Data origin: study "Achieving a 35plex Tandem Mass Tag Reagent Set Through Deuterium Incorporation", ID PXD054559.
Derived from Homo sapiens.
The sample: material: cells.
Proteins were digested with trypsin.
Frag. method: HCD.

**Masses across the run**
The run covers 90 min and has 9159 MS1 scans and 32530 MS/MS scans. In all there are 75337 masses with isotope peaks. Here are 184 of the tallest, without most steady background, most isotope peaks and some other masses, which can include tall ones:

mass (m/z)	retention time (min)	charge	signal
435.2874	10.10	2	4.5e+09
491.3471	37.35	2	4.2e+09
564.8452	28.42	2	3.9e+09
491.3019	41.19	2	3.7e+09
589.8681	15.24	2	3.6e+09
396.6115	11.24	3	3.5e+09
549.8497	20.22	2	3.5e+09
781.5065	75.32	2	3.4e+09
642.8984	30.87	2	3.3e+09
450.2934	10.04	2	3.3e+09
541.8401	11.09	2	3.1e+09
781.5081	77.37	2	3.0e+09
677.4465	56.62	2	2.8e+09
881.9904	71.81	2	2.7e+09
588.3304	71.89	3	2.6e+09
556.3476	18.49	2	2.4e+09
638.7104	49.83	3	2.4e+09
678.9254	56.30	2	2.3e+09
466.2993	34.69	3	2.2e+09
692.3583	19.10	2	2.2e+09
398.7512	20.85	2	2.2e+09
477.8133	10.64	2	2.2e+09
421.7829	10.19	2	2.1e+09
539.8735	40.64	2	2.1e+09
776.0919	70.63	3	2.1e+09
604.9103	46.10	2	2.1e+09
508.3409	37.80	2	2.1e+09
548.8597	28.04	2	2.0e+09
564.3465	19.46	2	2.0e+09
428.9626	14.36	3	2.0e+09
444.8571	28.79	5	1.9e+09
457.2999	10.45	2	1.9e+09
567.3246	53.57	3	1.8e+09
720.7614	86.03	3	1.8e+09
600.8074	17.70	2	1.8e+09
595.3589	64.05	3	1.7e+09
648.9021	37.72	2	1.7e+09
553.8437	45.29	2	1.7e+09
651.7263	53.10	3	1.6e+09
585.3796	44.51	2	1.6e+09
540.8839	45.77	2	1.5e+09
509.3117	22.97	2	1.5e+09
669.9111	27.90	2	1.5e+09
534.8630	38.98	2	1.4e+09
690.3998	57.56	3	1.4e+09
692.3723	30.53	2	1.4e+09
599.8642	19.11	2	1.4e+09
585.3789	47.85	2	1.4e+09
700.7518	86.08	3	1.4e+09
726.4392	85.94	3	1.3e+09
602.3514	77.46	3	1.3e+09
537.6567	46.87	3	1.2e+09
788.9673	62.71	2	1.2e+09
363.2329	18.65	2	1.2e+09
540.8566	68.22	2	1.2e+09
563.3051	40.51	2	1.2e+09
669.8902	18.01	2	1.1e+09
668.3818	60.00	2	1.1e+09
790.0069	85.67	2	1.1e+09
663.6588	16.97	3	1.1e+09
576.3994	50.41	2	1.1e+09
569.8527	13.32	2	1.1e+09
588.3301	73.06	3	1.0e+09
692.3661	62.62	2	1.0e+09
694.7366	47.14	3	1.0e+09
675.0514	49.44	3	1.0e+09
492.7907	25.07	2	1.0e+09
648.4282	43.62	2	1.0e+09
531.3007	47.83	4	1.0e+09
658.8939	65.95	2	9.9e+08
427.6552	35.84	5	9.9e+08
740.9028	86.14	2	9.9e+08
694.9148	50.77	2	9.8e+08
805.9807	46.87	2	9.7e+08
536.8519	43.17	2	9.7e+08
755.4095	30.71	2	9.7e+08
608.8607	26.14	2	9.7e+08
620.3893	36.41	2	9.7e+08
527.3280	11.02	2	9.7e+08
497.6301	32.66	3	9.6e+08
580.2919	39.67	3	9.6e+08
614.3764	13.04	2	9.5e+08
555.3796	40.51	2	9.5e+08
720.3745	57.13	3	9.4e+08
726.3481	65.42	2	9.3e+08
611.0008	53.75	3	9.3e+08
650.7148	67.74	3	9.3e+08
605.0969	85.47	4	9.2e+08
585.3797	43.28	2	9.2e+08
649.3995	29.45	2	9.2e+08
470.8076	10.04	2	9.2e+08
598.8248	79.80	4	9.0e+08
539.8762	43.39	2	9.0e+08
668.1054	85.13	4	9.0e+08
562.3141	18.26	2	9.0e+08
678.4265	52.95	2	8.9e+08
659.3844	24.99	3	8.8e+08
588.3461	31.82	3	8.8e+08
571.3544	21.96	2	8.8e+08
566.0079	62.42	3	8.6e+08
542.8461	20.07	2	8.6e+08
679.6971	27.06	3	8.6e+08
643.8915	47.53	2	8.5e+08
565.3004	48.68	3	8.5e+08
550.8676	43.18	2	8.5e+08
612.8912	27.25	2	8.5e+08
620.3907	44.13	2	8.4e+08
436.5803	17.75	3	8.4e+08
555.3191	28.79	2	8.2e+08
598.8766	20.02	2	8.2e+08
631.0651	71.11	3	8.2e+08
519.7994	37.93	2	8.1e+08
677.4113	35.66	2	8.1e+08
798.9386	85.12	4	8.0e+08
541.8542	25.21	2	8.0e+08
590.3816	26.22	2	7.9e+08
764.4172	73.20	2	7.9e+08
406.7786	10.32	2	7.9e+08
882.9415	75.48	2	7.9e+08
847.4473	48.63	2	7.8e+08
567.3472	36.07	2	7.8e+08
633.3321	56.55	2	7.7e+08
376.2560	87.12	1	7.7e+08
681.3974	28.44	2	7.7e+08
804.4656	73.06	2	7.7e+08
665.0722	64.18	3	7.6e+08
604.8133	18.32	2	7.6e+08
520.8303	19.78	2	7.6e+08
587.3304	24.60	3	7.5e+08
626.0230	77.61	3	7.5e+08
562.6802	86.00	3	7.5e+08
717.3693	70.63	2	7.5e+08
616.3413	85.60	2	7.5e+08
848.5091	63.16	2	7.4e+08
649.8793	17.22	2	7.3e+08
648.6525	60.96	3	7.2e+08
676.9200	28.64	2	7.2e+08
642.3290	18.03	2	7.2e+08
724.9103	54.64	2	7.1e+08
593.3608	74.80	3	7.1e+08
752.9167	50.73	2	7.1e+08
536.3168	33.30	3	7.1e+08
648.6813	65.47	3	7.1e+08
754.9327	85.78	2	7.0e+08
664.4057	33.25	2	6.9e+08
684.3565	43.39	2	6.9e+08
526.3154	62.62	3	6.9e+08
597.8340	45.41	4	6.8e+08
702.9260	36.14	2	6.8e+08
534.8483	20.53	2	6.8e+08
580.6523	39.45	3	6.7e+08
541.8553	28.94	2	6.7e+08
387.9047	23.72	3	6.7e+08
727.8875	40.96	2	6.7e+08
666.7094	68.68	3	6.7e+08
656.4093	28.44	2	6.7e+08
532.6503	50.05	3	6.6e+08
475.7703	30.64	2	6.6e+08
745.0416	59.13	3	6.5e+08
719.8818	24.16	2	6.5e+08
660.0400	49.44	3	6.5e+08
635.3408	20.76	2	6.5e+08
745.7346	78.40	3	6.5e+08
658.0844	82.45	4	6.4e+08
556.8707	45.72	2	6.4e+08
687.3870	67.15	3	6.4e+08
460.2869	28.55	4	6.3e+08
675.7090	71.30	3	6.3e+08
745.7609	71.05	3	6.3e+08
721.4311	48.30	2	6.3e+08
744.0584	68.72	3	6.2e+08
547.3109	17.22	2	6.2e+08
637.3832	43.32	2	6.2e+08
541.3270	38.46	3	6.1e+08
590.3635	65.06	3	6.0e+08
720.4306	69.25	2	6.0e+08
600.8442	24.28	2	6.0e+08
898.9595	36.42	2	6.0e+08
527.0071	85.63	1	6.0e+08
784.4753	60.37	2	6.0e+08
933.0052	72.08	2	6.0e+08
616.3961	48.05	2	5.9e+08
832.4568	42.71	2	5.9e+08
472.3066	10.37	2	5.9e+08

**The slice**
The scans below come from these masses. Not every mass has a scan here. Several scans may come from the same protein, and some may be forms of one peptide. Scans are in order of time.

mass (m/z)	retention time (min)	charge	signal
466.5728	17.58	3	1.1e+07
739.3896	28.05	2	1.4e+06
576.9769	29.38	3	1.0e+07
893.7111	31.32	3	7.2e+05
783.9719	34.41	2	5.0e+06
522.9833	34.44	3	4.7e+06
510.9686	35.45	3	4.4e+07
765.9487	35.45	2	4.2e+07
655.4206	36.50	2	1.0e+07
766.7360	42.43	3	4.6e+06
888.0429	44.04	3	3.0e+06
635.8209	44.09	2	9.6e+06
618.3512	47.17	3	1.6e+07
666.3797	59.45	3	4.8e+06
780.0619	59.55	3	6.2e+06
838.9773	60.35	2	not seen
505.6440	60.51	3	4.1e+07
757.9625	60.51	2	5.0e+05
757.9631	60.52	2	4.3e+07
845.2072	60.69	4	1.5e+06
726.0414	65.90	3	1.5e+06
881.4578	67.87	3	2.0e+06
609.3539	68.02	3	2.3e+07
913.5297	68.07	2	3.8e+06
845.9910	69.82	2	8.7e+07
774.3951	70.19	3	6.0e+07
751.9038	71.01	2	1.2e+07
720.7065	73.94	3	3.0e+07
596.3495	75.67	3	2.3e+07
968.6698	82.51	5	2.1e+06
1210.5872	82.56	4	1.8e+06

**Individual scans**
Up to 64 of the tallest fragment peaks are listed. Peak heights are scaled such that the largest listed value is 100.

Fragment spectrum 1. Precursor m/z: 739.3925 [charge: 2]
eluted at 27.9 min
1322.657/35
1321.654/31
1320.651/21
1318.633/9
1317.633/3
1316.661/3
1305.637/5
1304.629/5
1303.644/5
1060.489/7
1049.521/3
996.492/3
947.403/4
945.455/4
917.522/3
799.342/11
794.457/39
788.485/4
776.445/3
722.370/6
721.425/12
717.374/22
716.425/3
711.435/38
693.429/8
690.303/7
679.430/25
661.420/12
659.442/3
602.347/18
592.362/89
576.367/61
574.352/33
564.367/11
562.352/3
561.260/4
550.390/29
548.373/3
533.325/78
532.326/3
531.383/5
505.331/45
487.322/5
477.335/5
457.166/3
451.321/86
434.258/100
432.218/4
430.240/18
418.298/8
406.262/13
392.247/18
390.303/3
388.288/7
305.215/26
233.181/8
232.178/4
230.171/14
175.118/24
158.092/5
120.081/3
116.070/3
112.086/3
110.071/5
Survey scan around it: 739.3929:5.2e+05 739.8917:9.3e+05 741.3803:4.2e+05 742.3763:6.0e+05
Interpretation: (tmtpro)-LLQEEEQER
Match probability: 90%
Source protein: Insulin receptor substrate 4 (IRS4, O14654)
What each peak is:
m/z 175.118: y1
m/z 432.218: y3
m/z 561.260: y4
m/z 690.303: y5
m/z 947.403: y7
m/z 1060.489: y8
m/z 418.298: b1
m/z 531.383: b2
m/z 659.442: b3
m/z 788.485: b4
m/z 917.522: b5
m/z 158.092: y1-NH3
m/z 390.303: a1
m/z 112.086: Imm-R-NH3
m/z 305.215: whole tag

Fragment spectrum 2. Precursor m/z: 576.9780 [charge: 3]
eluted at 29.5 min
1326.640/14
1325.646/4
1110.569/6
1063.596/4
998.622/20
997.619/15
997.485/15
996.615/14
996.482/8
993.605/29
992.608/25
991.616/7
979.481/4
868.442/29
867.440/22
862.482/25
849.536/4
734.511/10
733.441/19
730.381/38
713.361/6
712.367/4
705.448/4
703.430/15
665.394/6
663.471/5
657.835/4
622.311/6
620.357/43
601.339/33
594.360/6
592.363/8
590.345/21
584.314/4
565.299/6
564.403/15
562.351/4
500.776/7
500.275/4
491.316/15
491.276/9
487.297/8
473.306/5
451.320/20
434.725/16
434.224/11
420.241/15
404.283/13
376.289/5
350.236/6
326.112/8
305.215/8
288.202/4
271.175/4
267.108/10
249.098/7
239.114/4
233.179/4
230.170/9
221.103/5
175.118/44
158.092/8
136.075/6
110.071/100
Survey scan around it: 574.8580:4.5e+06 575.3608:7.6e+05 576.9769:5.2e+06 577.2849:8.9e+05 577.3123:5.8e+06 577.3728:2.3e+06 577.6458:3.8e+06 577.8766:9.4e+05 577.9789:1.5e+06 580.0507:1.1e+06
Interpretation: (tmtpro)-VSELEHENAQLR
Match probability: 99%
Source protein: Centrosomal protein of 78 kDa (CEP78, Q5JTW2)
What each peak is:
m/z 175.118: y1
m/z 288.202: y2
m/z 487.297: y4
m/z 601.339: y5
m/z 730.381: y6
m/z 867.440: y7
m/z 434.224: y7++
m/z 996.482: y8
m/z 1325.646: y11
m/z 404.283: b1
m/z 491.316: b2
m/z 620.357: b3
m/z 733.441: b4
m/z 862.482: b5
m/z 500.275: b6++
m/z 158.092: y1-NH3
m/z 271.175: y2-NH3
m/z 584.314: y5-NH3
m/z 712.367: y6-H2O
m/z 713.361: y6-NH3
m/z 473.306: b2-H2O
m/z 1110.569: b7-H2O
m/z 376.289: a1
m/z 592.363: a3
m/z 705.448: a4
m/z 239.114: internal EH-CO
m/z 249.098: internal EH-H2O
m/z 267.108: internal EH
m/z 110.071: Imm-H
m/z 305.215: whole tag

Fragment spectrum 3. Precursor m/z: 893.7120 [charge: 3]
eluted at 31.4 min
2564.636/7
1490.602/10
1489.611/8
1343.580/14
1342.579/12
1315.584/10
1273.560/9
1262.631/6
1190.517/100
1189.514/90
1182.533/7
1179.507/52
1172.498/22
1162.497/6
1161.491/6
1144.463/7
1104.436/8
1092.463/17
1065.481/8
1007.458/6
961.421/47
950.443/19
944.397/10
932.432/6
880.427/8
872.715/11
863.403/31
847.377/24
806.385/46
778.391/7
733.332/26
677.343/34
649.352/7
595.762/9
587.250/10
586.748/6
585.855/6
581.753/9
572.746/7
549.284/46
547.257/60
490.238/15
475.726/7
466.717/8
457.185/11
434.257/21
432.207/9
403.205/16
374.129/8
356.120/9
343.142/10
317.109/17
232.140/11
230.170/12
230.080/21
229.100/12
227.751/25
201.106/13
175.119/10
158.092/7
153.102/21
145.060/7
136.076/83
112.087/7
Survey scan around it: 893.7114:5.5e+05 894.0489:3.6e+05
Interpretation: (tmtpro)-EDQEGSGGDYM(ox)PMNNWGSGNGR at M+1
Match probability: 99%
Source protein: Insulin receptor substrate 4 (IRS4, O14654)
What each peak is:
m/z 175.119: y1
m/z 232.140: y2
m/z 403.205: y4
m/z 490.238: y5
m/z 547.257: y6
m/z 733.332: y7
m/z 847.377: y8
m/z 961.421: y9
m/z 1092.463: y10
m/z 1189.514: y11
m/z 434.257: b1
m/z 549.284: b2
m/z 677.343: b3
m/z 806.385: b4
m/z 863.403: b5
m/z 950.443: b6
m/z 1007.458: b7
m/z 1179.507: b9
m/z 1342.579: b10
m/z 1489.611: b11
m/z 158.092: y1-NH3
m/z 944.397: y9-NH3
m/z 1172.498: y11-NH3
m/z 586.748: y11-NH3++
m/z 932.432: b6-H2O
m/z 1161.491: b9-H2O
m/z 649.352: a3
m/z 778.391: a4
m/z 145.060: internal GS
m/z 201.106: internal PM-CO
m/z 229.100: internal PM
m/z 317.109: internal SGGD
m/z 343.142: internal PMN
m/z 457.185: internal PMNN
m/z 112.087: Imm-R-NH3
m/z 136.076: Imm-Y
m/z 587.250: y11-NH3++ isotope
m/z 1162.497: b9-H2O isotope
m/z 1190.517: y11 isotope
m/z 1343.580: b10 isotope
m/z 1490.602: b11 isotope

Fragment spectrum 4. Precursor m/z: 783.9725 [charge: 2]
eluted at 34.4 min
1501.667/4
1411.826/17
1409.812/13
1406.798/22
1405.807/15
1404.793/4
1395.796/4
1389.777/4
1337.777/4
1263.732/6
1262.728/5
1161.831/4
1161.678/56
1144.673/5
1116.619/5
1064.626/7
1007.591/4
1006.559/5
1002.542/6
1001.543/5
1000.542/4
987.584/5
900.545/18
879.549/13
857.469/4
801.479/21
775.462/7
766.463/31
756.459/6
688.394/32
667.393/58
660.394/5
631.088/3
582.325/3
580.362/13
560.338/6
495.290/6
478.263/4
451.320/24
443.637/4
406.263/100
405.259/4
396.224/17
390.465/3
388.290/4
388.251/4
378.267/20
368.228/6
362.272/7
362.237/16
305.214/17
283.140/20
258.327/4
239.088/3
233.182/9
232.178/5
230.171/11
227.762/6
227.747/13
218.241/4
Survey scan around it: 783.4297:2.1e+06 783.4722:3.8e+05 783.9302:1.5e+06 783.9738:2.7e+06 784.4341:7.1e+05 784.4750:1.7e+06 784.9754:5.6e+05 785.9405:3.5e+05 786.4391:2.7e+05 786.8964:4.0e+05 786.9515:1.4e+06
Interpretation: (tmtpro)-TPGQIVSEK(tmtpro)
Match probability: 99%
Source protein: Glutamyl-tRNA(Gln) amidotransferase subunit B, mitochondrial (GATB, O75879)
What each peak is:
m/z 451.320: y1
m/z 580.362: y2
m/z 667.393: y3
m/z 766.463: y4
m/z 879.549: y5
m/z 1064.626: y7
m/z 1161.678: y8
m/z 406.263: b1
m/z 560.338: b3
m/z 688.394: b4
m/z 801.479: b5
m/z 900.545: b6
m/z 987.584: b7
m/z 1116.619: b8
m/z 378.267: a1
m/z 775.462: parent-NH3++
m/z 283.140: internal PGQ
m/z 396.224: internal PGQI
m/z 495.290: internal PGQIV
m/z 582.325: internal PGQIVS
m/z 305.214: whole tag

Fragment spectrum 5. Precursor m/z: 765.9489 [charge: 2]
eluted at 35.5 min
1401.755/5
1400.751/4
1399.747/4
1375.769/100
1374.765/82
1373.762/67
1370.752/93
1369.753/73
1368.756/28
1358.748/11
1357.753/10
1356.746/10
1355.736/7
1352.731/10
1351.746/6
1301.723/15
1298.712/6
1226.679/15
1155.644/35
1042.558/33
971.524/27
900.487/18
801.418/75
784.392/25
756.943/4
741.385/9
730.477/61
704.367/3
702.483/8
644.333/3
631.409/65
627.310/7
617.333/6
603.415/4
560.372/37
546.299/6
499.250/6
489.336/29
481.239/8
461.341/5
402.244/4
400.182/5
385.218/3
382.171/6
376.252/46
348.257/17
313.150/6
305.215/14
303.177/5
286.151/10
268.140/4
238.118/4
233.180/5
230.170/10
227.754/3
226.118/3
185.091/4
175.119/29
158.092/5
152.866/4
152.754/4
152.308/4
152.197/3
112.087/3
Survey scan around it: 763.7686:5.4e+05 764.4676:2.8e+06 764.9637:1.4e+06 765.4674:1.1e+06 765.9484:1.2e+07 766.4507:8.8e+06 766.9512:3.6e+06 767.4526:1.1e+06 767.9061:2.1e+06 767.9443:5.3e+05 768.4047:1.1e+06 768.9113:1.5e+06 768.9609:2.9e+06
Interpretation: (tmtpro)-ALAAVPSAGSVQR
Match probability: 99%
Source protein: Protein scribble homolog (SCRIB, Q14160)
What each peak is:
m/z 175.119: y1
m/z 303.177: y2
m/z 402.244: y3
m/z 546.299: y5
m/z 617.333: y6
m/z 704.367: y7
m/z 801.418: y8
m/z 900.487: y9
m/z 971.524: y10
m/z 1042.558: y11
m/z 1155.644: y12
m/z 376.252: b1
m/z 489.336: b2
m/z 560.372: b3
m/z 631.409: b4
m/z 730.477: b5
m/z 158.092: y1-NH3
m/z 286.151: y2-NH3
m/z 385.218: y3-NH3
m/z 784.392: y8-NH3
m/z 348.257: a1
m/z 461.341: a2
m/z 603.415: a4
m/z 702.483: a5
m/z 756.943: parent-H2O++
m/z 185.091: internal PS
m/z 313.150: internal PSAG
m/z 400.182: internal PSAGS
m/z 499.250: internal PSAGSV
m/z 112.087: Imm-R-NH3
m/z 305.215: whole tag

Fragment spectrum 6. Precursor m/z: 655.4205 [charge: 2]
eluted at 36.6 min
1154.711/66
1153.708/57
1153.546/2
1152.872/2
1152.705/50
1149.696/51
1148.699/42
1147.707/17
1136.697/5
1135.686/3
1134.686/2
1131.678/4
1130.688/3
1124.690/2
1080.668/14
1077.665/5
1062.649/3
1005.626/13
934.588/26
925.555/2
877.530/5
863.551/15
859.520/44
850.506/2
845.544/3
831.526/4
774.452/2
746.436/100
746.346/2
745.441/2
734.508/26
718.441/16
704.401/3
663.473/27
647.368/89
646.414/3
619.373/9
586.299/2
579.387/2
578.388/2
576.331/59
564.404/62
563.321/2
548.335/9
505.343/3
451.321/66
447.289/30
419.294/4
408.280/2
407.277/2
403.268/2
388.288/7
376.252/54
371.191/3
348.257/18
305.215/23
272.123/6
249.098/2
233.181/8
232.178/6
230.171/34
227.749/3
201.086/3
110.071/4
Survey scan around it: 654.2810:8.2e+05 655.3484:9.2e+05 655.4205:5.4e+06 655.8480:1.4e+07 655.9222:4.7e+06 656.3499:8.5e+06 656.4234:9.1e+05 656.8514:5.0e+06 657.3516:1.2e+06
Interpretation: (tmtpro)-AAEAVLK(tmtpro)
Match probability: 98%
Source protein: B-cell CLL/lymphoma 9 protein (BCL9, O00512)
What each peak is:
m/z 451.321: y1
m/z 564.404: y2
m/z 663.473: y3
m/z 734.508: y4
m/z 863.551: y5
m/z 934.588: y6
m/z 376.252: b1
m/z 447.289: b2
m/z 576.331: b3
m/z 647.368: b4
m/z 746.436: b5
m/z 859.520: b6
m/z 845.544: y5-H2O
m/z 348.257: a1
m/z 419.294: a2
m/z 548.335: a3
m/z 619.373: a4
m/z 718.441: a5
m/z 831.526: a6
m/z 646.414: parent-H2O++
m/z 201.086: internal AE
m/z 272.123: internal AEA
m/z 371.191: internal AEAV
m/z 305.215: whole tag

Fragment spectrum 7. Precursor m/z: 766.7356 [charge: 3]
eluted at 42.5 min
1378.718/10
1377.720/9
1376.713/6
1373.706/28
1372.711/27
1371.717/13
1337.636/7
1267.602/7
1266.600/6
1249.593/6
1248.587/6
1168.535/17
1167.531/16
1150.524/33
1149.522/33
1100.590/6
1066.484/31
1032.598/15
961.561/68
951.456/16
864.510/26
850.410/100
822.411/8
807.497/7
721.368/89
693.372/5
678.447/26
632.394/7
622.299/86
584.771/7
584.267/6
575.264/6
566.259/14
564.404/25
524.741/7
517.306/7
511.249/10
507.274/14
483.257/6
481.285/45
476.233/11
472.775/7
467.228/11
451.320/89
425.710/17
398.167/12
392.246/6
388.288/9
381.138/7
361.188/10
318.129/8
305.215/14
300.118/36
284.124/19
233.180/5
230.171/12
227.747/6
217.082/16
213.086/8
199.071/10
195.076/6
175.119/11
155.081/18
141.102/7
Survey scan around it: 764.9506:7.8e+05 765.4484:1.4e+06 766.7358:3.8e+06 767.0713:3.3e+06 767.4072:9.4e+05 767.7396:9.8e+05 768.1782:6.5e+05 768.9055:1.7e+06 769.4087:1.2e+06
Interpretation: (tmtpro)-SDDVETDTVAPGENLK(tmtpro)
Match probability: 99%
Source protein: Eukaryotic peptide chain release factor GTP-binding subunit ERF3A (GSPT1, P15170)
What each peak is:
m/z 451.320: y1
m/z 564.404: y2
m/z 678.447: y3
m/z 864.510: y5
m/z 961.561: y6
m/z 481.285: y6++
m/z 1032.598: y7
m/z 392.246: b1
m/z 507.274: b2
m/z 622.299: b3
m/z 721.368: b4
m/z 850.410: b5
m/z 951.456: b6
m/z 1066.484: b7
m/z 1167.531: b8
m/z 1266.600: b9
m/z 1337.636: b10
m/z 472.775: y6-NH3++
m/z 1149.522: b8-H2O
m/z 1248.587: b9-H2O
m/z 693.372: a4
m/z 822.411: a5
m/z 155.081: internal PG
m/z 199.071: internal TD-H2O
m/z 217.082: internal TD
m/z 284.124: internal PGE
m/z 300.118: internal TDT-H2O
m/z 318.129: internal TDT
m/z 398.167: internal PGEN
m/z 511.249: internal PGENL
m/z 305.215: whole tag
m/z 1150.524: b8-H2O isotope
m/z 1168.535: b8 isotope
m/z 1249.593: b9-H2O isotope
m/z 1267.602: b9 isotope

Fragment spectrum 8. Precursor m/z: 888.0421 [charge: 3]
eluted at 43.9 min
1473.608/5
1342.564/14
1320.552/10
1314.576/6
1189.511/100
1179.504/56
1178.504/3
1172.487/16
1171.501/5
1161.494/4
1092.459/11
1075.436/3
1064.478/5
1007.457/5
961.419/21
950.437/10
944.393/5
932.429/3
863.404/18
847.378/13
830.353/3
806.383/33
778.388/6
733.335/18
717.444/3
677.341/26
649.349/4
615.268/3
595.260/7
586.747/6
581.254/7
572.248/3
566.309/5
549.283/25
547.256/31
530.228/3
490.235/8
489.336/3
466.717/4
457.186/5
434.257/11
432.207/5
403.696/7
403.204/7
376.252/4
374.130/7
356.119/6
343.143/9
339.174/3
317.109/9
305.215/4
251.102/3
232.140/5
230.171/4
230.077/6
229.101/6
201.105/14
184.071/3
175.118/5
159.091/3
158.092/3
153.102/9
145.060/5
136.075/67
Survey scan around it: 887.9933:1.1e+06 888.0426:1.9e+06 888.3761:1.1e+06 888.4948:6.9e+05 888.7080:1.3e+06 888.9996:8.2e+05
Interpretation: (tmtpro)-EDQEGSGGDYMPMNNWGSGNGR
Match probability: 99%
Source protein: Insulin receptor substrate 4 (IRS4, O14654)
What each peak is:
m/z 175.118: y1
m/z 232.140: y2
m/z 403.204: y4
m/z 490.235: y5
m/z 547.256: y6
m/z 733.335: y7
m/z 847.378: y8
m/z 961.419: y9
m/z 1092.459: y10
m/z 1189.511: y11
m/z 595.260: y11++
m/z 1320.552: y12
m/z 434.257: b1
m/z 549.283: b2
m/z 677.341: b3
m/z 806.383: b4
m/z 863.404: b5
m/z 950.437: b6
m/z 1007.457: b7
m/z 1064.478: b8
m/z 1179.504: b9
m/z 1342.564: b10
m/z 1473.608: b11
m/z 158.092: y1-NH3
m/z 530.228: y6-NH3
m/z 830.353: y8-NH3
m/z 944.393: y9-NH3
m/z 1075.436: y10-NH3
m/z 1171.501: y11-H2O
m/z 1172.487: y11-NH3
m/z 586.747: y11-NH3++
m/z 932.429: b6-H2O
m/z 1161.494: b9-H2O
m/z 649.349: a3
m/z 778.388: a4
m/z 1314.576: a10
m/z 145.060: internal GS
m/z 201.105: internal MP-CO
m/z 229.101: internal MP
m/z 230.077: internal GGD
m/z 317.109: internal SGGD
m/z 343.143: internal PMN
m/z 457.186: internal PMNN
m/z 136.075: Imm-Y
m/z 159.091: Imm-W
m/z 305.215: whole tag

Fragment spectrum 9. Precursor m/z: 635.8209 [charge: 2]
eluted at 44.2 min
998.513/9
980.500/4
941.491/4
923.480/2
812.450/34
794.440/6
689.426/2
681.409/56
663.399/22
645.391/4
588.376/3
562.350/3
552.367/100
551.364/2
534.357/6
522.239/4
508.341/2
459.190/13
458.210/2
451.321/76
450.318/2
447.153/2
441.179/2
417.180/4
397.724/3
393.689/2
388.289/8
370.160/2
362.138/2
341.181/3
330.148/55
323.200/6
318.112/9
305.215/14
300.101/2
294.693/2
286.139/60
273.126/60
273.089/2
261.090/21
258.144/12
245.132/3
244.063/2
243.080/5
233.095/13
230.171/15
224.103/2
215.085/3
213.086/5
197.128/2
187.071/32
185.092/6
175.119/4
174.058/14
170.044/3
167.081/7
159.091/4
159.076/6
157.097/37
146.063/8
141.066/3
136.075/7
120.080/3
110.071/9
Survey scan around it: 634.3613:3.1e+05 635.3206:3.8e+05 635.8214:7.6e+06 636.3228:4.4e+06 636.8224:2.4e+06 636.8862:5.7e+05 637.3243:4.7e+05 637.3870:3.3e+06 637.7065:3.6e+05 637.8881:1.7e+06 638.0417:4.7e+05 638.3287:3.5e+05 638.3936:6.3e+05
Interpretation: (ac)-MVGEMETK(tmtpro)
Match probability: 99%
Source protein: KH domain-containing RNA-binding protein QKI (QKI, Q96PU8)
What each peak is:
m/z 451.321: y1
m/z 552.367: y2
m/z 681.409: y3
m/z 812.450: y4
m/z 941.491: y5
m/z 998.513: y6
m/z 174.058: b1
m/z 273.126: b2
m/z 330.148: b3
m/z 459.190: b4
m/z 534.357: y2-H2O
m/z 663.399: y3-H2O
m/z 794.440: y4-H2O
m/z 397.724: y4-H2O++
m/z 923.480: y5-H2O
m/z 980.500: y6-H2O
m/z 441.179: b4-H2O
m/z 146.063: a1
m/z 245.132: a2
m/z 157.097: internal VG
m/z 159.076: internal GE-CO
m/z 187.071: internal GE
m/z 233.095: internal EM-CO
m/z 243.080: internal EM-H2O
m/z 261.090: internal EM
m/z 286.139: internal VGE
m/z 300.101: internal GEM-H2O
m/z 318.112: internal GEM
m/z 362.138: internal MET
m/z 417.180: internal VGEM
m/z 447.153: internal GEME
m/z 305.215: whole tag

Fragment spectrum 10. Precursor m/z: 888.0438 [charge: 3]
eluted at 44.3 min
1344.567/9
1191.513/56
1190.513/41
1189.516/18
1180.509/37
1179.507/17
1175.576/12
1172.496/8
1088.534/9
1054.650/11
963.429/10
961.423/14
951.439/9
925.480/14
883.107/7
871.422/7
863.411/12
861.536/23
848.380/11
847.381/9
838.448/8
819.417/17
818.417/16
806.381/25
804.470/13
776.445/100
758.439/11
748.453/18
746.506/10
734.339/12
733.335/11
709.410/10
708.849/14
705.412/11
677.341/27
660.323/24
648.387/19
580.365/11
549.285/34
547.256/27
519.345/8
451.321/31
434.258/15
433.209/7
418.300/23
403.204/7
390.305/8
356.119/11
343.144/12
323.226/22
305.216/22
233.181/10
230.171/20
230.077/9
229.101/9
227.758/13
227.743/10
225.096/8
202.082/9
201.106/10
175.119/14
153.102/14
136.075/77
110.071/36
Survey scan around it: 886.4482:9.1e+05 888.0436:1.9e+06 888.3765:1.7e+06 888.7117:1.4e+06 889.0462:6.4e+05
The same precursor as scan 8 and at about the same time. Recurring here: that scan's b9, y1, y4, y6, y7, y8, y9 and y11.
Interpretation: (tmtpro)-EDQEGSGGDYMPMNNWGSGNGR
Match probability: 99%
Source protein: Insulin receptor substrate 4 (IRS4, O14654)
What each peak is:
m/z 175.119: y1
m/z 403.204: y4
m/z 547.256: y6
m/z 733.335: y7
m/z 847.381: y8
m/z 961.423: y9
m/z 1189.516: y11
m/z 434.258: b1
m/z 549.285: b2
m/z 677.341: b3
m/z 806.381: b4
m/z 863.411: b5
m/z 1179.507: b9
m/z 1172.496: y11-NH3
m/z 202.082: internal GSG
m/z 230.077: internal GGD
m/z 343.144: internal PMN
m/z 136.075: Imm-Y
m/z 305.216: whole tag

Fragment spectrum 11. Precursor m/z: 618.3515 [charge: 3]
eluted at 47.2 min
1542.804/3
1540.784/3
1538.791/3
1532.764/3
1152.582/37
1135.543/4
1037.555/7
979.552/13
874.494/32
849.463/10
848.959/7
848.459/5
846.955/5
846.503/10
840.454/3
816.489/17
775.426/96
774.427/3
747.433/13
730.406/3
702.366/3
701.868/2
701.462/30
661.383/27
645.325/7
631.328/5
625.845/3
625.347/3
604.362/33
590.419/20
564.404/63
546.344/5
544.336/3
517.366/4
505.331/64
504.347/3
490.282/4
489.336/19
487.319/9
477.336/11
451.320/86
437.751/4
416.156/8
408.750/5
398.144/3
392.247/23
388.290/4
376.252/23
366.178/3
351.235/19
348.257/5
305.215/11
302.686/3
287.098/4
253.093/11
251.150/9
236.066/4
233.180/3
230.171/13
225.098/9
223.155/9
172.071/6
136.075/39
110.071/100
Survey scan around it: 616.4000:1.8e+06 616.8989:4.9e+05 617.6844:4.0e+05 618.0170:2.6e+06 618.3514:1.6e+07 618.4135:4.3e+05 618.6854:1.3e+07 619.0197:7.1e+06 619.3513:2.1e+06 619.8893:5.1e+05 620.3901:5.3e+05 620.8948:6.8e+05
Interpretation: (tmtpro)-ALDGNVYDHLK(tmtpro)
Match probability: 99%
Source protein: F-BAR and double SH3 domains protein 2 (FCHSD2, O94868)
What each peak is:
m/z 451.320: y1
m/z 564.404: y2
m/z 701.462: y3
m/z 351.235: y3++
m/z 816.489: y4
m/z 408.750: y4++
m/z 979.552: y5
m/z 490.282: y5++
m/z 625.347: y8++
m/z 376.252: b1
m/z 489.336: b2
m/z 604.362: b3
m/z 661.383: b4
m/z 775.426: b5
m/z 874.494: b6
m/z 1037.555: b7
m/z 1152.582: b8
m/z 645.325: b9++
m/z 701.868: b10++
m/z 348.257: a1
m/z 747.433: a5
m/z 846.503: a6
m/z 172.071: internal GN
m/z 223.155: internal HL-CO
m/z 225.098: internal DH-CO
m/z 251.150: internal HL
m/z 253.093: internal DH
m/z 287.098: internal DGN
m/z 366.178: internal DHL
m/z 416.156: internal YDH
m/z 110.071: Imm-H
m/z 136.075: Imm-Y
m/z 305.215: whole tag
m/z 625.845: y8++ isotope
m/z 702.366: b10++ isotope

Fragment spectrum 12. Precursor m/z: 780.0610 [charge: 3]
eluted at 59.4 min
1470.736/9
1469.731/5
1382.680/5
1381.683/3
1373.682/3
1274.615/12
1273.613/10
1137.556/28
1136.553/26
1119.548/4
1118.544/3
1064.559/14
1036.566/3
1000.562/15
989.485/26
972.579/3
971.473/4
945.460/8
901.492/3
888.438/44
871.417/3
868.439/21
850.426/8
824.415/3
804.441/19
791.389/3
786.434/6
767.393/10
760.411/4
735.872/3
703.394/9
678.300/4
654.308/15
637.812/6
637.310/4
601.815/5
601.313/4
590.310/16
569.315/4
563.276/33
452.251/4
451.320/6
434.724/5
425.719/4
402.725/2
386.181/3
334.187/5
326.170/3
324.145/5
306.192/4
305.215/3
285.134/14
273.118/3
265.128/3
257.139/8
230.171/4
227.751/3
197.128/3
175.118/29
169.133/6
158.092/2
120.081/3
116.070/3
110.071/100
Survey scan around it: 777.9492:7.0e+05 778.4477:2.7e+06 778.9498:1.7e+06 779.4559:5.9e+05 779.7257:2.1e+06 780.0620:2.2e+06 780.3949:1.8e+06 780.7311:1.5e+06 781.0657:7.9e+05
Interpretation: (tmtpro)-M(ox)SDLTPVHFTPLDSSVDR at M+1
Match probability: 99%
Source protein: Nitric oxide synthase-interacting protein (NOSIP, Q9Y314)
What each peak is:
m/z 175.118: y1
m/z 563.276: y5
m/z 678.300: y6
m/z 791.389: y7
m/z 888.438: y8
m/z 989.485: y9
m/z 1136.553: y10
m/z 1273.613: y11
m/z 637.310: y11++
m/z 1469.731: y13
m/z 452.251: b1
m/z 654.308: b3
m/z 767.393: b4
m/z 868.439: b5
m/z 1064.559: b7
m/z 601.313: b8++
m/z 158.092: y1-NH3
m/z 273.118: y2-NH3
m/z 871.417: y8-NH3
m/z 971.473: y9-H2O
m/z 1118.544: y10-H2O
m/z 590.310: b3-CH4SO
m/z 703.394: b4-CH4SO
m/z 804.441: b5-CH4SO
m/z 850.426: b5-H2O
m/z 901.492: b6-CH4SO
m/z 1000.562: b7-CH4SO
m/z 1036.566: a7
m/z 169.133: internal PV-CO
m/z 197.128: internal PV
m/z 257.139: internal HF-CO
m/z 285.134: internal HF
m/z 326.170: internal PLD
m/z 334.187: internal PVH
m/z 386.181: internal HFT
m/z 110.071: Imm-H
m/z 120.081: Imm-F
m/z 305.215: whole tag
m/z 601.815: b8++ isotope
m/z 637.812: y11++ isotope
m/z 1119.548: y10-H2O isotope
m/z 1137.556: y10 isotope
m/z 1274.615: y11 isotope
m/z 1470.736: y13 isotope

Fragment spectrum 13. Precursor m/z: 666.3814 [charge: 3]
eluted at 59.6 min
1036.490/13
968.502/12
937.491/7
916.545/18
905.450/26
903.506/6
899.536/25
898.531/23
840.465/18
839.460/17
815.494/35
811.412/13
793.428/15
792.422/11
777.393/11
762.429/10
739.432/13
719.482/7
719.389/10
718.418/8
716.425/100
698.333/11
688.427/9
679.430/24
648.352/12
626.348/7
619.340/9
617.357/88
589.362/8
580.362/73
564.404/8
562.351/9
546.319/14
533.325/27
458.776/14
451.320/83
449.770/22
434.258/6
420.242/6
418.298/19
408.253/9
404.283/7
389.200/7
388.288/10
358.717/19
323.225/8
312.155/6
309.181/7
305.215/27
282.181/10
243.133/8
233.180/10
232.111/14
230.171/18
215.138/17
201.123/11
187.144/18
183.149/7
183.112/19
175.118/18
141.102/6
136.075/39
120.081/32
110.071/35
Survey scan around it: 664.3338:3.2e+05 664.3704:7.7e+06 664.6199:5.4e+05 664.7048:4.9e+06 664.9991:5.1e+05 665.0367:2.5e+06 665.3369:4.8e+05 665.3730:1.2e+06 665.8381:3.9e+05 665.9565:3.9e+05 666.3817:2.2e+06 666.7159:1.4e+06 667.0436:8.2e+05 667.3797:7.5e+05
Interpretation: (tmtpro)-PSGAVVTLEC(cam)VEK(tmtpro)
Match probability: 99%
Source protein: Nitric oxide synthase-interacting protein (NOSIP, Q9Y314)
What each peak is:
m/z 451.320: y1
m/z 580.362: y2
m/z 679.430: y3
m/z 839.460: y4
m/z 968.502: y5
m/z 546.319: b3
m/z 617.357: b4
m/z 716.425: b5
m/z 815.494: b6
m/z 916.545: b7
m/z 562.351: y2-H2O
m/z 898.531: b7-H2O
m/z 589.362: a4
m/z 688.427: a5
m/z 183.112: internal VT-H2O
m/z 187.144: internal TL-CO
m/z 201.123: internal VT
m/z 215.138: internal TL
m/z 243.133: internal LE
m/z 305.215: whole tag
m/z 840.465: y4 isotope
m/z 899.536: b7-H2O isotope

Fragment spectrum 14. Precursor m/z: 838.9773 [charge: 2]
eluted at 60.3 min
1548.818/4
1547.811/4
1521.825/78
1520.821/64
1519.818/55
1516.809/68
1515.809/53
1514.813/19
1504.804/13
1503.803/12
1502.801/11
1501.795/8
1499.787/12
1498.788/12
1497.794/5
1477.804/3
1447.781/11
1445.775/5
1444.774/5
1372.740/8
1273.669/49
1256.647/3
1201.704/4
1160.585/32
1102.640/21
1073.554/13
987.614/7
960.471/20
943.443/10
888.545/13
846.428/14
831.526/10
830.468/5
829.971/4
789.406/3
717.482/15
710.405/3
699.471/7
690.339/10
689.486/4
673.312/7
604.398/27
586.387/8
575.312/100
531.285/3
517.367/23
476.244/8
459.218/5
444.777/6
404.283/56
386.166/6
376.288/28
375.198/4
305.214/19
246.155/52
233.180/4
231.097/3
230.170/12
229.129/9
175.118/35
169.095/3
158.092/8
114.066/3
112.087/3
Interpretation: (tmtpro)-VLSINGVDVTEAR
Match probability: 99%
Source protein: Protein scribble homolog (SCRIB, Q14160)
What each peak is:
m/z 175.118: y1
m/z 246.155: y2
m/z 375.198: y3
m/z 476.244: y4
m/z 575.312: y5
m/z 690.339: y6
m/z 789.406: y7
m/z 846.428: y8
m/z 960.471: y9
m/z 1073.554: y10
m/z 1160.585: y11
m/z 1273.669: y12
m/z 404.283: b1
m/z 517.367: b2
m/z 604.398: b3
m/z 717.482: b4
m/z 831.526: b5
m/z 888.545: b6
m/z 987.614: b7
m/z 1102.640: b8
m/z 1201.704: b9
m/z 158.092: y1-NH3
m/z 229.129: y2-NH3
m/z 459.218: y4-NH3
m/z 673.312: y6-NH3
m/z 943.443: y9-NH3
m/z 1256.647: y12-NH3
m/z 586.387: b3-H2O
m/z 699.471: b4-H2O
m/z 376.288: a1
m/z 689.486: a4
m/z 829.971: parent-H2O++
m/z 830.468: parent-NH3++
m/z 231.097: internal TE
m/z 386.166: internal NGVD
m/z 112.087: Imm-R-NH3
m/z 305.214: whole tag

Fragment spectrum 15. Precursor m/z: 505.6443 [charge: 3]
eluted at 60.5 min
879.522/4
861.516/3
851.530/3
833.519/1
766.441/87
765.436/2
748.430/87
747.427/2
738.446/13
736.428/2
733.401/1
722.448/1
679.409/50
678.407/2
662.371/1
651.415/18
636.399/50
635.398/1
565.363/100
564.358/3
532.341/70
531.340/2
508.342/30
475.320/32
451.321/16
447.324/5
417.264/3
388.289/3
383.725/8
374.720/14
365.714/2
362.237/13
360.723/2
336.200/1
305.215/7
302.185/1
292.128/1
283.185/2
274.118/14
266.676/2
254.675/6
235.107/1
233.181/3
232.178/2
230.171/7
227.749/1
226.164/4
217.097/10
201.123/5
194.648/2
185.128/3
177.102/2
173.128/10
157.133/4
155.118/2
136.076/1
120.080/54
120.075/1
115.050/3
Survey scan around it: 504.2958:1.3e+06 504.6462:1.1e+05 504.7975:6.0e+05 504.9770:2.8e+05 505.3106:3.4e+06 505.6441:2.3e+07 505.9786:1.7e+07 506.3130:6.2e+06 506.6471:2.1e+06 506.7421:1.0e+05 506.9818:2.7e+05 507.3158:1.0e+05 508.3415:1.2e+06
Interpretation: (tmtpro)-GLGFSIAGGK(tmtpro)
Match probability: 99%
Source protein: Protein scribble homolog (SCRIB, Q14160)
What each peak is:
m/z 451.321: y1
m/z 226.164: y1++
m/z 508.342: y2
m/z 254.675: y2++
m/z 565.363: y3
m/z 283.185: y3++
m/z 636.399: y4
m/z 362.237: b1
m/z 475.320: b2
m/z 532.341: b3
m/z 679.409: b4
m/z 766.441: b5
m/z 879.522: b6
m/z 748.430: b5-H2O
m/z 861.516: b6-H2O
m/z 447.324: a2
m/z 651.415: a4
m/z 738.446: a5
m/z 851.530: a6
m/z 115.050: internal GG
m/z 157.133: internal IA-CO
m/z 173.128: internal SI-CO
m/z 185.128: internal IA
m/z 201.123: internal SI
m/z 217.097: internal FS-H2O
m/z 235.107: internal FS
m/z 274.118: internal GFS-H2O
m/z 292.128: internal GFS
m/z 120.080: Imm-F
m/z 305.215: whole tag

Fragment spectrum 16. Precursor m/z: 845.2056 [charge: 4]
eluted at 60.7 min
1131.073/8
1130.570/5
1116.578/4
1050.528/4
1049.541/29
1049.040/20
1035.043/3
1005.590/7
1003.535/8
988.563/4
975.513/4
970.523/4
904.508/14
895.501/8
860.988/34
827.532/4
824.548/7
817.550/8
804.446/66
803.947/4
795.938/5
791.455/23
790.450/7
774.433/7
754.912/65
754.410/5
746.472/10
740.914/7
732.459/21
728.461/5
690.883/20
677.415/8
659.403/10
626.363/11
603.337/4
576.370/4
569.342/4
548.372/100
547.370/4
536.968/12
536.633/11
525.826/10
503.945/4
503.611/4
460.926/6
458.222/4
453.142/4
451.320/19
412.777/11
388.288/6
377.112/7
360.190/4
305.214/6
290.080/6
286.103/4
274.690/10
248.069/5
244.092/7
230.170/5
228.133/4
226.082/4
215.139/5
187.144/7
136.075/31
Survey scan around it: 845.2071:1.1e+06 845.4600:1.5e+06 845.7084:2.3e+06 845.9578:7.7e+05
Interpretation: (tmtpro)-SK(tmtpro)PESNEQVLSC(cam)EYITLNEPK(tmtpro)
Match probability: 99%
Source protein: Pseudouridylate synthase TRUB1 (TRUB1, Q8WWH5)
What each peak is:
m/z 451.320: y1
m/z 548.372: y2
m/z 274.690: y2++
m/z 677.415: y3
m/z 791.455: y4
m/z 1005.590: y6
m/z 824.548: b2
m/z 412.777: b2++
m/z 525.826: b4++
m/z 569.342: b5++
m/z 626.363: b6++
m/z 690.883: b7++
m/z 754.912: b8++
m/z 804.446: b9++
m/z 860.988: b10++
m/z 904.508: b11++
m/z 1049.040: b13++
m/z 1130.570: b14++
m/z 659.403: y3-H2O
m/z 774.433: y4-NH3
m/z 988.563: y6-NH3
m/z 795.938: b9-NH3++
m/z 895.501: b11-H2O++
m/z 975.513: b12-H2O++
m/z 187.144: internal IT-CO
m/z 215.139: internal IT
m/z 226.082: internal NE-H2O
m/z 228.133: internal QV
m/z 244.092: internal NE
m/z 248.069: internal SC(cam)
m/z 290.080: internal C(cam)E
m/z 377.112: internal SC(cam)E
m/z 453.142: internal C(cam)EY
m/z 458.222: internal TLNE
m/z 136.075: Imm-Y
m/z 305.214: whole tag
m/z 1049.541: b13++ isotope
m/z 1131.073: b14++ isotope

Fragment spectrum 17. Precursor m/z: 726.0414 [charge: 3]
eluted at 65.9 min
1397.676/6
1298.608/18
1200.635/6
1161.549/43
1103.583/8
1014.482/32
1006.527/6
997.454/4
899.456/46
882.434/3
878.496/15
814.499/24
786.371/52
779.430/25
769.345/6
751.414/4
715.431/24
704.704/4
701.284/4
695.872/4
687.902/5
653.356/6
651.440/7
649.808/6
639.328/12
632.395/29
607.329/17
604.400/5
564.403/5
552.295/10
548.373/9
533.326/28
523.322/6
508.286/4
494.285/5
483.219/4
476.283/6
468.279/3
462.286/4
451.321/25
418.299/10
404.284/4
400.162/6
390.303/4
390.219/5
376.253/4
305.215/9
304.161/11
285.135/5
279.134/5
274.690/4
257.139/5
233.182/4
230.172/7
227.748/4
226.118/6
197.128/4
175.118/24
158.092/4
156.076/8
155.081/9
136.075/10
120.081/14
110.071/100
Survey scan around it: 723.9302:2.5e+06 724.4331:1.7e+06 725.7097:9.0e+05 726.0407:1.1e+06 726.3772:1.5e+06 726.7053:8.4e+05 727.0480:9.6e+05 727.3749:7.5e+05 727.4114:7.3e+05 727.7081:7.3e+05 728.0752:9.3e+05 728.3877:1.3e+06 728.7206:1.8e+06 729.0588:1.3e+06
Interpretation: (tmtpro)-IDVM(ox)VHFDLPQQEER
Match probability: 99%
Source protein: ATPase family AAA domain-containing protein 3B (ATAD3B, Q5T9A4)
What each peak is:
m/z 175.118: y1
m/z 304.161: y2
m/z 786.371: y6
m/z 899.456: y7
m/z 1014.482: y8
m/z 1161.549: y9
m/z 1298.608: y10
m/z 649.808: y10++
m/z 1397.676: y11
m/z 418.299: b1
m/z 533.326: b2
m/z 632.395: b3
m/z 779.430: b4
m/z 878.496: b5
m/z 508.286: b6++
m/z 639.328: b8++
m/z 695.872: b9++
m/z 158.092: y1-NH3
m/z 769.345: y6-NH3
m/z 882.434: y7-NH3
m/z 997.454: y8-NH3
m/z 715.431: b4-CH4SO
m/z 814.499: b5-CH4SO
m/z 390.303: a1
m/z 604.400: a3
m/z 704.704: parent-CH4SO+++
m/z 226.118: internal PQ
m/z 257.139: internal HF-CO
m/z 285.135: internal HF
m/z 400.162: internal HFD
m/z 483.219: internal PQQE
m/z 110.071: Imm-H
m/z 120.081: Imm-F
m/z 305.215: whole tag

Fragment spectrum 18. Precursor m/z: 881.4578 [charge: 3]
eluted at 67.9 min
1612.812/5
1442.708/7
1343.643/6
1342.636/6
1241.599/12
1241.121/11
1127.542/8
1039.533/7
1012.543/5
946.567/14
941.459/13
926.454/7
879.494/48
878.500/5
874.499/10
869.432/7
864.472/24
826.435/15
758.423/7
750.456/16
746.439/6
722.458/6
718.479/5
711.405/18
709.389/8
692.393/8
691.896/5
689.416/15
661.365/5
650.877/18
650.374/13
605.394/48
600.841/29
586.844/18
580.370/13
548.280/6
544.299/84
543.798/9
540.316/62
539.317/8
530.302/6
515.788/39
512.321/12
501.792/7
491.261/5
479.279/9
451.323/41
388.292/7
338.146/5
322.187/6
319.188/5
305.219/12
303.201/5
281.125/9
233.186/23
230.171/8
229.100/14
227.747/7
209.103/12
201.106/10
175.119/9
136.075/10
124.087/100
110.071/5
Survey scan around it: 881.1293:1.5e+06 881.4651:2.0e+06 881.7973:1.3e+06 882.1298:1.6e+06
Interpretation: (tmtpro)-SSPLGQNDN(deam)SEYVPMLPGK(tmtpro)
Match probability: 50%
Alternatives: (tmtpro)-SSPLGQN(deam)DNSEYVPMLPGK(tmtpro), 30%; another sequence or form, 20%
Source protein: Insulin receptor substrate 4 (IRS4, O14654), if the peptide is right
What each peak is for the first candidate:
m/z 451.323: y1
m/z 605.394: y3
m/z 303.201: y3++
m/z 718.479: y4
m/z 946.567: y6
m/z 479.279: b2
m/z 689.416: b4
m/z 746.439: b5
m/z 874.499: b6
m/z 136.075: Imm-Y

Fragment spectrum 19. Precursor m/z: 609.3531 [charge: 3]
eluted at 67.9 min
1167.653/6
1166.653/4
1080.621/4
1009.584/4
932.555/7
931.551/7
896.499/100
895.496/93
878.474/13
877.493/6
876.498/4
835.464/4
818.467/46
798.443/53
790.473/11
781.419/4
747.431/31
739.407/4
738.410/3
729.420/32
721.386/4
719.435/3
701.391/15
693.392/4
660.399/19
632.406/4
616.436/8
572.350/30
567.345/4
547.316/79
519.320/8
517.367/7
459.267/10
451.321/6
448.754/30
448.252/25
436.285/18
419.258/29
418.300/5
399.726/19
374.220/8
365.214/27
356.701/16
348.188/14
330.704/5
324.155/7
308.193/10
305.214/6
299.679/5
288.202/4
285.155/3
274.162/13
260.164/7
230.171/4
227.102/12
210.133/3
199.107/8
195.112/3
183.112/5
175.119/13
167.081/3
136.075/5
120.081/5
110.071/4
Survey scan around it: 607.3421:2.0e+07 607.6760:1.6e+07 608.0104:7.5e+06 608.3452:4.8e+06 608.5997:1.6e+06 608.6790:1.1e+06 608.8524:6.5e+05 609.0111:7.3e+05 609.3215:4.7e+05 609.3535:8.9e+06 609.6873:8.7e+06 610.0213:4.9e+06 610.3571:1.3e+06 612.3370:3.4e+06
Interpretation: (tmtpro)-NQLSALPPELGNLR
Match probability: 99%
Source protein: Protein scribble homolog (SCRIB, Q14160)
What each peak is:
m/z 175.119: y1
m/z 288.202: y2
m/z 459.267: y4
m/z 572.350: y5
m/z 701.391: y6
m/z 798.443: y7
m/z 399.726: y7++
m/z 895.496: y8
m/z 448.252: y8++
m/z 1166.653: y11
m/z 419.258: b1
m/z 547.316: b2
m/z 660.399: b3
m/z 747.431: b4
m/z 818.467: b5
m/z 931.551: b6
m/z 781.419: y7-NH3
m/z 877.493: y8-H2O
m/z 878.474: y8-NH3
m/z 729.420: b4-H2O
m/z 519.320: a2
m/z 632.406: a3
m/z 719.435: a4
m/z 790.473: a5
m/z 195.112: internal PP
m/z 199.107: internal PE-CO
m/z 227.102: internal PE
m/z 285.155: internal LGN
m/z 324.155: internal PPE
m/z 305.214: whole tag
m/z 896.499: y8 isotope
m/z 932.555: b6 isotope

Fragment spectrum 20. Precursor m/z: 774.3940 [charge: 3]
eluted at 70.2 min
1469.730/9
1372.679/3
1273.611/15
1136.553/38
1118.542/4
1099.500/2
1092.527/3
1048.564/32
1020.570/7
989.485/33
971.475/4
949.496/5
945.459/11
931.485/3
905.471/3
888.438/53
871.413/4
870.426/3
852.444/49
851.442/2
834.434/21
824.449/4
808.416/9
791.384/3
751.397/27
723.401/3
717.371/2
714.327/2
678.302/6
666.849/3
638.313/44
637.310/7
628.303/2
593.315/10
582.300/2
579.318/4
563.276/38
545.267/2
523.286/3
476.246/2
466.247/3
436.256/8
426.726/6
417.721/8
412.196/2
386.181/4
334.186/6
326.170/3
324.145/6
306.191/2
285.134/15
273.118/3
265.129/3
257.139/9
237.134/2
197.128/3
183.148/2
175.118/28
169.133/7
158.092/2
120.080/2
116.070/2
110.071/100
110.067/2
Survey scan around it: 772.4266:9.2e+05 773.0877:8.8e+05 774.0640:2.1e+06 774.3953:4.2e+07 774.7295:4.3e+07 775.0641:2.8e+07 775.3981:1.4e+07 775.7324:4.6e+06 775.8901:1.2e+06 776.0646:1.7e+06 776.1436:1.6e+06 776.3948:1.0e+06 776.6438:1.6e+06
Interpretation: (tmtpro)-MSDLTPVHFTPLDSSVDR
Match probability: 99%
Source protein: Nitric oxide synthase-interacting protein (NOSIP, Q9Y314)
What each peak is:
m/z 175.118: y1
m/z 476.246: y4
m/z 563.276: y5
m/z 678.302: y6
m/z 791.384: y7
m/z 888.438: y8
m/z 989.485: y9
m/z 1136.553: y10
m/z 1273.611: y11
m/z 637.310: y11++
m/z 1372.679: y12
m/z 1469.730: y13
m/z 436.256: b1
m/z 523.286: b2
m/z 638.313: b3
m/z 751.397: b4
m/z 852.444: b5
m/z 949.496: b6
m/z 1048.564: b7
m/z 593.315: b8++
m/z 666.849: b9++
m/z 717.371: b10++
m/z 158.092: y1-NH3
m/z 273.118: y2-NH3
m/z 545.267: y5-H2O
m/z 870.426: y8-H2O
m/z 871.413: y8-NH3
m/z 971.475: y9-H2O
m/z 1118.542: y10-H2O
m/z 628.303: y11-H2O++
m/z 834.434: b5-H2O
m/z 931.485: b6-H2O
m/z 723.401: a4
m/z 824.449: a5
m/z 1020.570: a7
m/z 169.133: internal PV-CO
m/z 197.128: internal PV
m/z 237.134: internal VH
m/z 257.139: internal HF-CO
m/z 285.134: internal HF
m/z 326.170: internal PLD
m/z 334.186: internal PVH
m/z 386.181: internal HFT
m/z 582.300: internal PVHFT
m/z 110.071: Imm-H
m/z 120.080: Imm-F

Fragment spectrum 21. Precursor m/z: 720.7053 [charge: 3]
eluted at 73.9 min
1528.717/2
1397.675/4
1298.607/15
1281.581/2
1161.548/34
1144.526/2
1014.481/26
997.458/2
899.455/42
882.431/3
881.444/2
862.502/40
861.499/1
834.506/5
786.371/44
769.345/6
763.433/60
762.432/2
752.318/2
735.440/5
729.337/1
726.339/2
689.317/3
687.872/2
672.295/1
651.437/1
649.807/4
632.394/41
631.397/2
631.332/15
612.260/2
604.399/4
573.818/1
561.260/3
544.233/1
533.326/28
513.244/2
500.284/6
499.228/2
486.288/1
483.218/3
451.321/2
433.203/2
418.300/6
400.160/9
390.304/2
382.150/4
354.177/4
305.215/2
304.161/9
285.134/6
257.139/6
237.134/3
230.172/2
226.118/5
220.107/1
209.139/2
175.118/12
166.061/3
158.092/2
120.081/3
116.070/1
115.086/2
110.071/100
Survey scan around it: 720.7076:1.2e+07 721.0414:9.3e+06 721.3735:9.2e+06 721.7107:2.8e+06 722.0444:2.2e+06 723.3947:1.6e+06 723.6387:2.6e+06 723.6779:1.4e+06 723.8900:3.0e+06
Relative to scan 17, the neutral mass is about 16.01 Da lighter. The peaks in common include scan 17's y2, y6, y7, y8, y9, y10, y10++ and y11. Moved by the same mass, divided by the ion's charge: scan 17's b4 to 763.433, b5 to 862.502, b6++ to 500.284, b8++ to 631.332, b9++ to 687.872.
Interpretation: (tmtpro)-IDVMVHFDLPQQEER
Match probability: 99%
Source protein: ATPase family AAA domain-containing protein 3B (ATAD3B, Q5T9A4)
What each peak is:
m/z 175.118: y1
m/z 304.161: y2
m/z 433.203: y3
m/z 561.260: y4
m/z 689.317: y5
m/z 786.371: y6
m/z 899.455: y7
m/z 1014.481: y8
m/z 1161.548: y9
m/z 1298.607: y10
m/z 649.807: y10++
m/z 1397.675: y11
m/z 1528.717: y12
m/z 418.300: b1
m/z 533.326: b2
m/z 632.394: b3
m/z 763.433: b4
m/z 862.502: b5
m/z 500.284: b6++
m/z 573.818: b7++
m/z 631.332: b8++
m/z 687.872: b9++
m/z 158.092: y1-NH3
m/z 544.233: y4-NH3
m/z 672.295: y5-NH3
m/z 769.345: y6-NH3
m/z 881.444: y7-H2O
m/z 882.431: y7-NH3
m/z 997.458: y8-NH3
m/z 499.228: y8-NH3++
m/z 1144.526: y9-NH3
m/z 1281.581: y10-NH3
m/z 390.304: a1
m/z 604.399: a3
m/z 735.440: a4
m/z 834.506: a5
m/z 209.139: internal VH-CO
m/z 226.118: internal PQ
m/z 237.134: internal VH
m/z 257.139: internal HF-CO
m/z 285.134: internal HF
m/z 354.177: internal PQQ
m/z 400.160: internal HFD
m/z 483.218: internal PQQE
m/z 513.244: internal HFDL
m/z 612.260: internal PQQEE
m/z 110.071: Imm-H
m/z 120.081: Imm-F
m/z 305.215: whole tag

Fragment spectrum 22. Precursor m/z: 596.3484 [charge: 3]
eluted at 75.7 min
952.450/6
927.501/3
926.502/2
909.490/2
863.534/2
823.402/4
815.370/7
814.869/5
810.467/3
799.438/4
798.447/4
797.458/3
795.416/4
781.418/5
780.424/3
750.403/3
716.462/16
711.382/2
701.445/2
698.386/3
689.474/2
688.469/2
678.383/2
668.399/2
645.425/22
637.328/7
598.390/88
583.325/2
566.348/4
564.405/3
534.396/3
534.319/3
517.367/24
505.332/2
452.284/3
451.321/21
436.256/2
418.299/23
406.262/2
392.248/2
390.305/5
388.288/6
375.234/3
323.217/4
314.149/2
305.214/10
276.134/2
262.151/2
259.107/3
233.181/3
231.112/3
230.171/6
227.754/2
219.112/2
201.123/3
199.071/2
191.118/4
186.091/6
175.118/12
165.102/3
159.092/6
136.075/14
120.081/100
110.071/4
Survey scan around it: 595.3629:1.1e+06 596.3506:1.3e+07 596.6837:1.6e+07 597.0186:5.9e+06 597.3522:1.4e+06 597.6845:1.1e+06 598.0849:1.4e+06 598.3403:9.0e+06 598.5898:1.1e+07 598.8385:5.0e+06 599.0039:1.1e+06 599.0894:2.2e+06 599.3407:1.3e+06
Interpretation: none found

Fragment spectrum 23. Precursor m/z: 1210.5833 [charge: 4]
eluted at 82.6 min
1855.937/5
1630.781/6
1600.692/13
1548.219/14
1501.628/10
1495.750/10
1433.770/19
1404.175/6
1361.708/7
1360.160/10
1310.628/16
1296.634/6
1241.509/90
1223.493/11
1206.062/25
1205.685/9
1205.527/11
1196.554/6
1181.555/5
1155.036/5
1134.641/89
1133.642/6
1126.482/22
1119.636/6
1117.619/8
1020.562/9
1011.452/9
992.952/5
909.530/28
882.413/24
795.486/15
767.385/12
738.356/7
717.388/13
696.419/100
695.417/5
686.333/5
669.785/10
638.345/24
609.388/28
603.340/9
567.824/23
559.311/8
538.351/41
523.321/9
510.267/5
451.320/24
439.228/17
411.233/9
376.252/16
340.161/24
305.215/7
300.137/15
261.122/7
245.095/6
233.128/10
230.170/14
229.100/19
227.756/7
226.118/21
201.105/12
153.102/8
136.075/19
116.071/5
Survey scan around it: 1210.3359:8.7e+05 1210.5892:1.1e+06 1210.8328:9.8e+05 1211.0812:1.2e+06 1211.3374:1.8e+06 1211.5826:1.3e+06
Interpretation: (tmtpro)-AFDEDEDDPYVPMRPGVATPLVSSSDYM(ox)PMAPQNVSASK(tmtpro) at M+1
Match probability: 98%
Source protein: Insulin receptor substrate 4 (IRS4, O14654)
What each peak is:
m/z 451.320: y1
m/z 538.351: y2
m/z 609.388: y3
m/z 696.419: y4
m/z 795.486: y5
m/z 909.530: y6
m/z 1134.641: y8
m/z 567.824: y8++
m/z 1205.685: y9
m/z 603.340: y9++
m/z 1433.770: y11
m/z 717.388: y11++
m/z 376.252: b1
m/z 523.321: b2
m/z 638.345: b3
m/z 767.385: b4
m/z 882.413: b5
m/z 1011.452: b6
m/z 1126.482: b7
m/z 1241.509: b8
m/z 1501.628: b10
m/z 1600.692: b11
m/z 992.952: b14++
m/z 1155.036: b18++
m/z 1310.628: b21++
m/z 1360.160: b22++
m/z 1548.219: b26++
m/z 1020.562: y7-NH3
m/z 1117.619: y8-NH3
m/z 559.311: y8-NH3++
m/z 1223.493: b8-H2O
m/z 1196.554: b19-H2O++
m/z 201.105: internal PM-CO
m/z 226.118: internal PQ
m/z 229.100: internal PM
m/z 233.128: internal PY-CO
m/z 245.095: internal M(ox)P
m/z 261.122: internal PY
m/z 300.137: internal PMA
m/z 340.161: internal PQN
m/z 439.228: internal PQNV
m/z 136.075: Imm-Y
m/z 305.215: whole tag

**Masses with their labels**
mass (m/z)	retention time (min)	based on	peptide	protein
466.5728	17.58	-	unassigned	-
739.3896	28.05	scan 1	(tmtpro)-LLQEEEQER	IRS4
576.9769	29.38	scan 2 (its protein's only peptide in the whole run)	(tmtpro)-VSELEHENAQLR	CEP78 (rests on one peptide)
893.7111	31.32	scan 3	(tmtpro)-EDQEGSGGDYM(ox)PMNNWGSGNGR at M+1	IRS4
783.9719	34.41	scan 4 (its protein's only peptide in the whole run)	(tmtpro)-TPGQIVSEK(tmtpro)	GATB (rests on one peptide)
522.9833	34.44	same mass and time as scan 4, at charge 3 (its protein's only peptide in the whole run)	(tmtpro)-TPGQIVSEK(tmtpro)	GATB (rests on one peptide)
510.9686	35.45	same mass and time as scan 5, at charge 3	(tmtpro)-ALAAVPSAGSVQR	SCRIB
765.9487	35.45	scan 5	(tmtpro)-ALAAVPSAGSVQR	SCRIB
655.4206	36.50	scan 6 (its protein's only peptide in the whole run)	(tmtpro)-AAEAVLK(tmtpro)	BCL9 (rests on one peptide)
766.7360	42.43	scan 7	(tmtpro)-SDDVETDTVAPGENLK(tmtpro)	GSPT1
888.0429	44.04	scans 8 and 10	(tmtpro)-EDQEGSGGDYMPMNNWGSGNGR	IRS4
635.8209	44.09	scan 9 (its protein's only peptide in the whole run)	(ac)-MVGEMETK(tmtpro)	QKI (rests on one peptide)
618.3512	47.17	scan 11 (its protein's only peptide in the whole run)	(tmtpro)-ALDGNVYDHLK(tmtpro)	FCHSD2 (rests on one peptide)
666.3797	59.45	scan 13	(tmtpro)-PSGAVVTLEC(cam)VEK(tmtpro)	NOSIP
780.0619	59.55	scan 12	(tmtpro)-M(ox)SDLTPVHFTPLDSSVDR at M+1	NOSIP
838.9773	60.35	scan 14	(tmtpro)-VLSINGVDVTEAR	SCRIB
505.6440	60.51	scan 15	(tmtpro)-GLGFSIAGGK(tmtpro)	SCRIB
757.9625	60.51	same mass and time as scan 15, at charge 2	(tmtpro)-GLGFSIAGGK(tmtpro)	SCRIB
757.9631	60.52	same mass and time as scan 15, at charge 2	(tmtpro)-GLGFSIAGGK(tmtpro)	SCRIB
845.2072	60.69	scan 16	(tmtpro)-SK(tmtpro)PESNEQVLSC(cam)EYITLNEPK(tmtpro)	TRUB1
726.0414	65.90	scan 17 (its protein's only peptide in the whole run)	(tmtpro)-IDVM(ox)VHFDLPQQEER	ATAD3B (rests on one peptide)
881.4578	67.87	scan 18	(tmtpro)-SSPLGQNDN(deam)SEYVPMLPGK(tmtpro) (only a guess)	IRS4, if the peptide is right
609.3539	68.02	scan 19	(tmtpro)-NQLSALPPELGNLR	SCRIB
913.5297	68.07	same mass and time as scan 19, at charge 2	(tmtpro)-NQLSALPPELGNLR	SCRIB
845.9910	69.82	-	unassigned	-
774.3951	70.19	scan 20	(tmtpro)-MSDLTPVHFTPLDSSVDR	NOSIP
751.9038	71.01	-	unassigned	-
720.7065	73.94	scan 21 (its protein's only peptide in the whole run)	(tmtpro)-IDVMVHFDLPQQEER	ATAD3B (rests on one peptide)
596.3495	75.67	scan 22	unassigned	-
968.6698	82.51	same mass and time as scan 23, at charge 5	(tmtpro)-AFDEDEDDPYVPMRPGVATPLVSSSDYM(ox)PMAPQNVSASK(tmtpro) at M+1	IRS4
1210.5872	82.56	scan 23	(tmtpro)-AFDEDEDDPYVPMRPGVATPLVSSSDYM(ox)PMAPQNVSASK(tmtpro) at M+1	IRS4

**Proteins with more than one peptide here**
- Scans 1, 3, 8, 10 and 23: 3 peptides of Insulin receptor substrate 4 (IRS4, O14654). These scans cover residues 478-499, 691-729 and 1074-1082 of its 1257 residues. Scan 18 may belong here too.
- Scans 5, 14, 15 and 19: 4 peptides of Protein scribble homolog (SCRIB, Q14160). These scans cover residues 207-220, 871-880, 915-927 and 1270-1282 of its 1655 residues.
- Scans 12, 13 and 20: 2 peptides of Nitric oxide synthase-interacting protein (NOSIP, Q9Y314). These scans cover residues 194-211 and 241-253 of its 301 residues.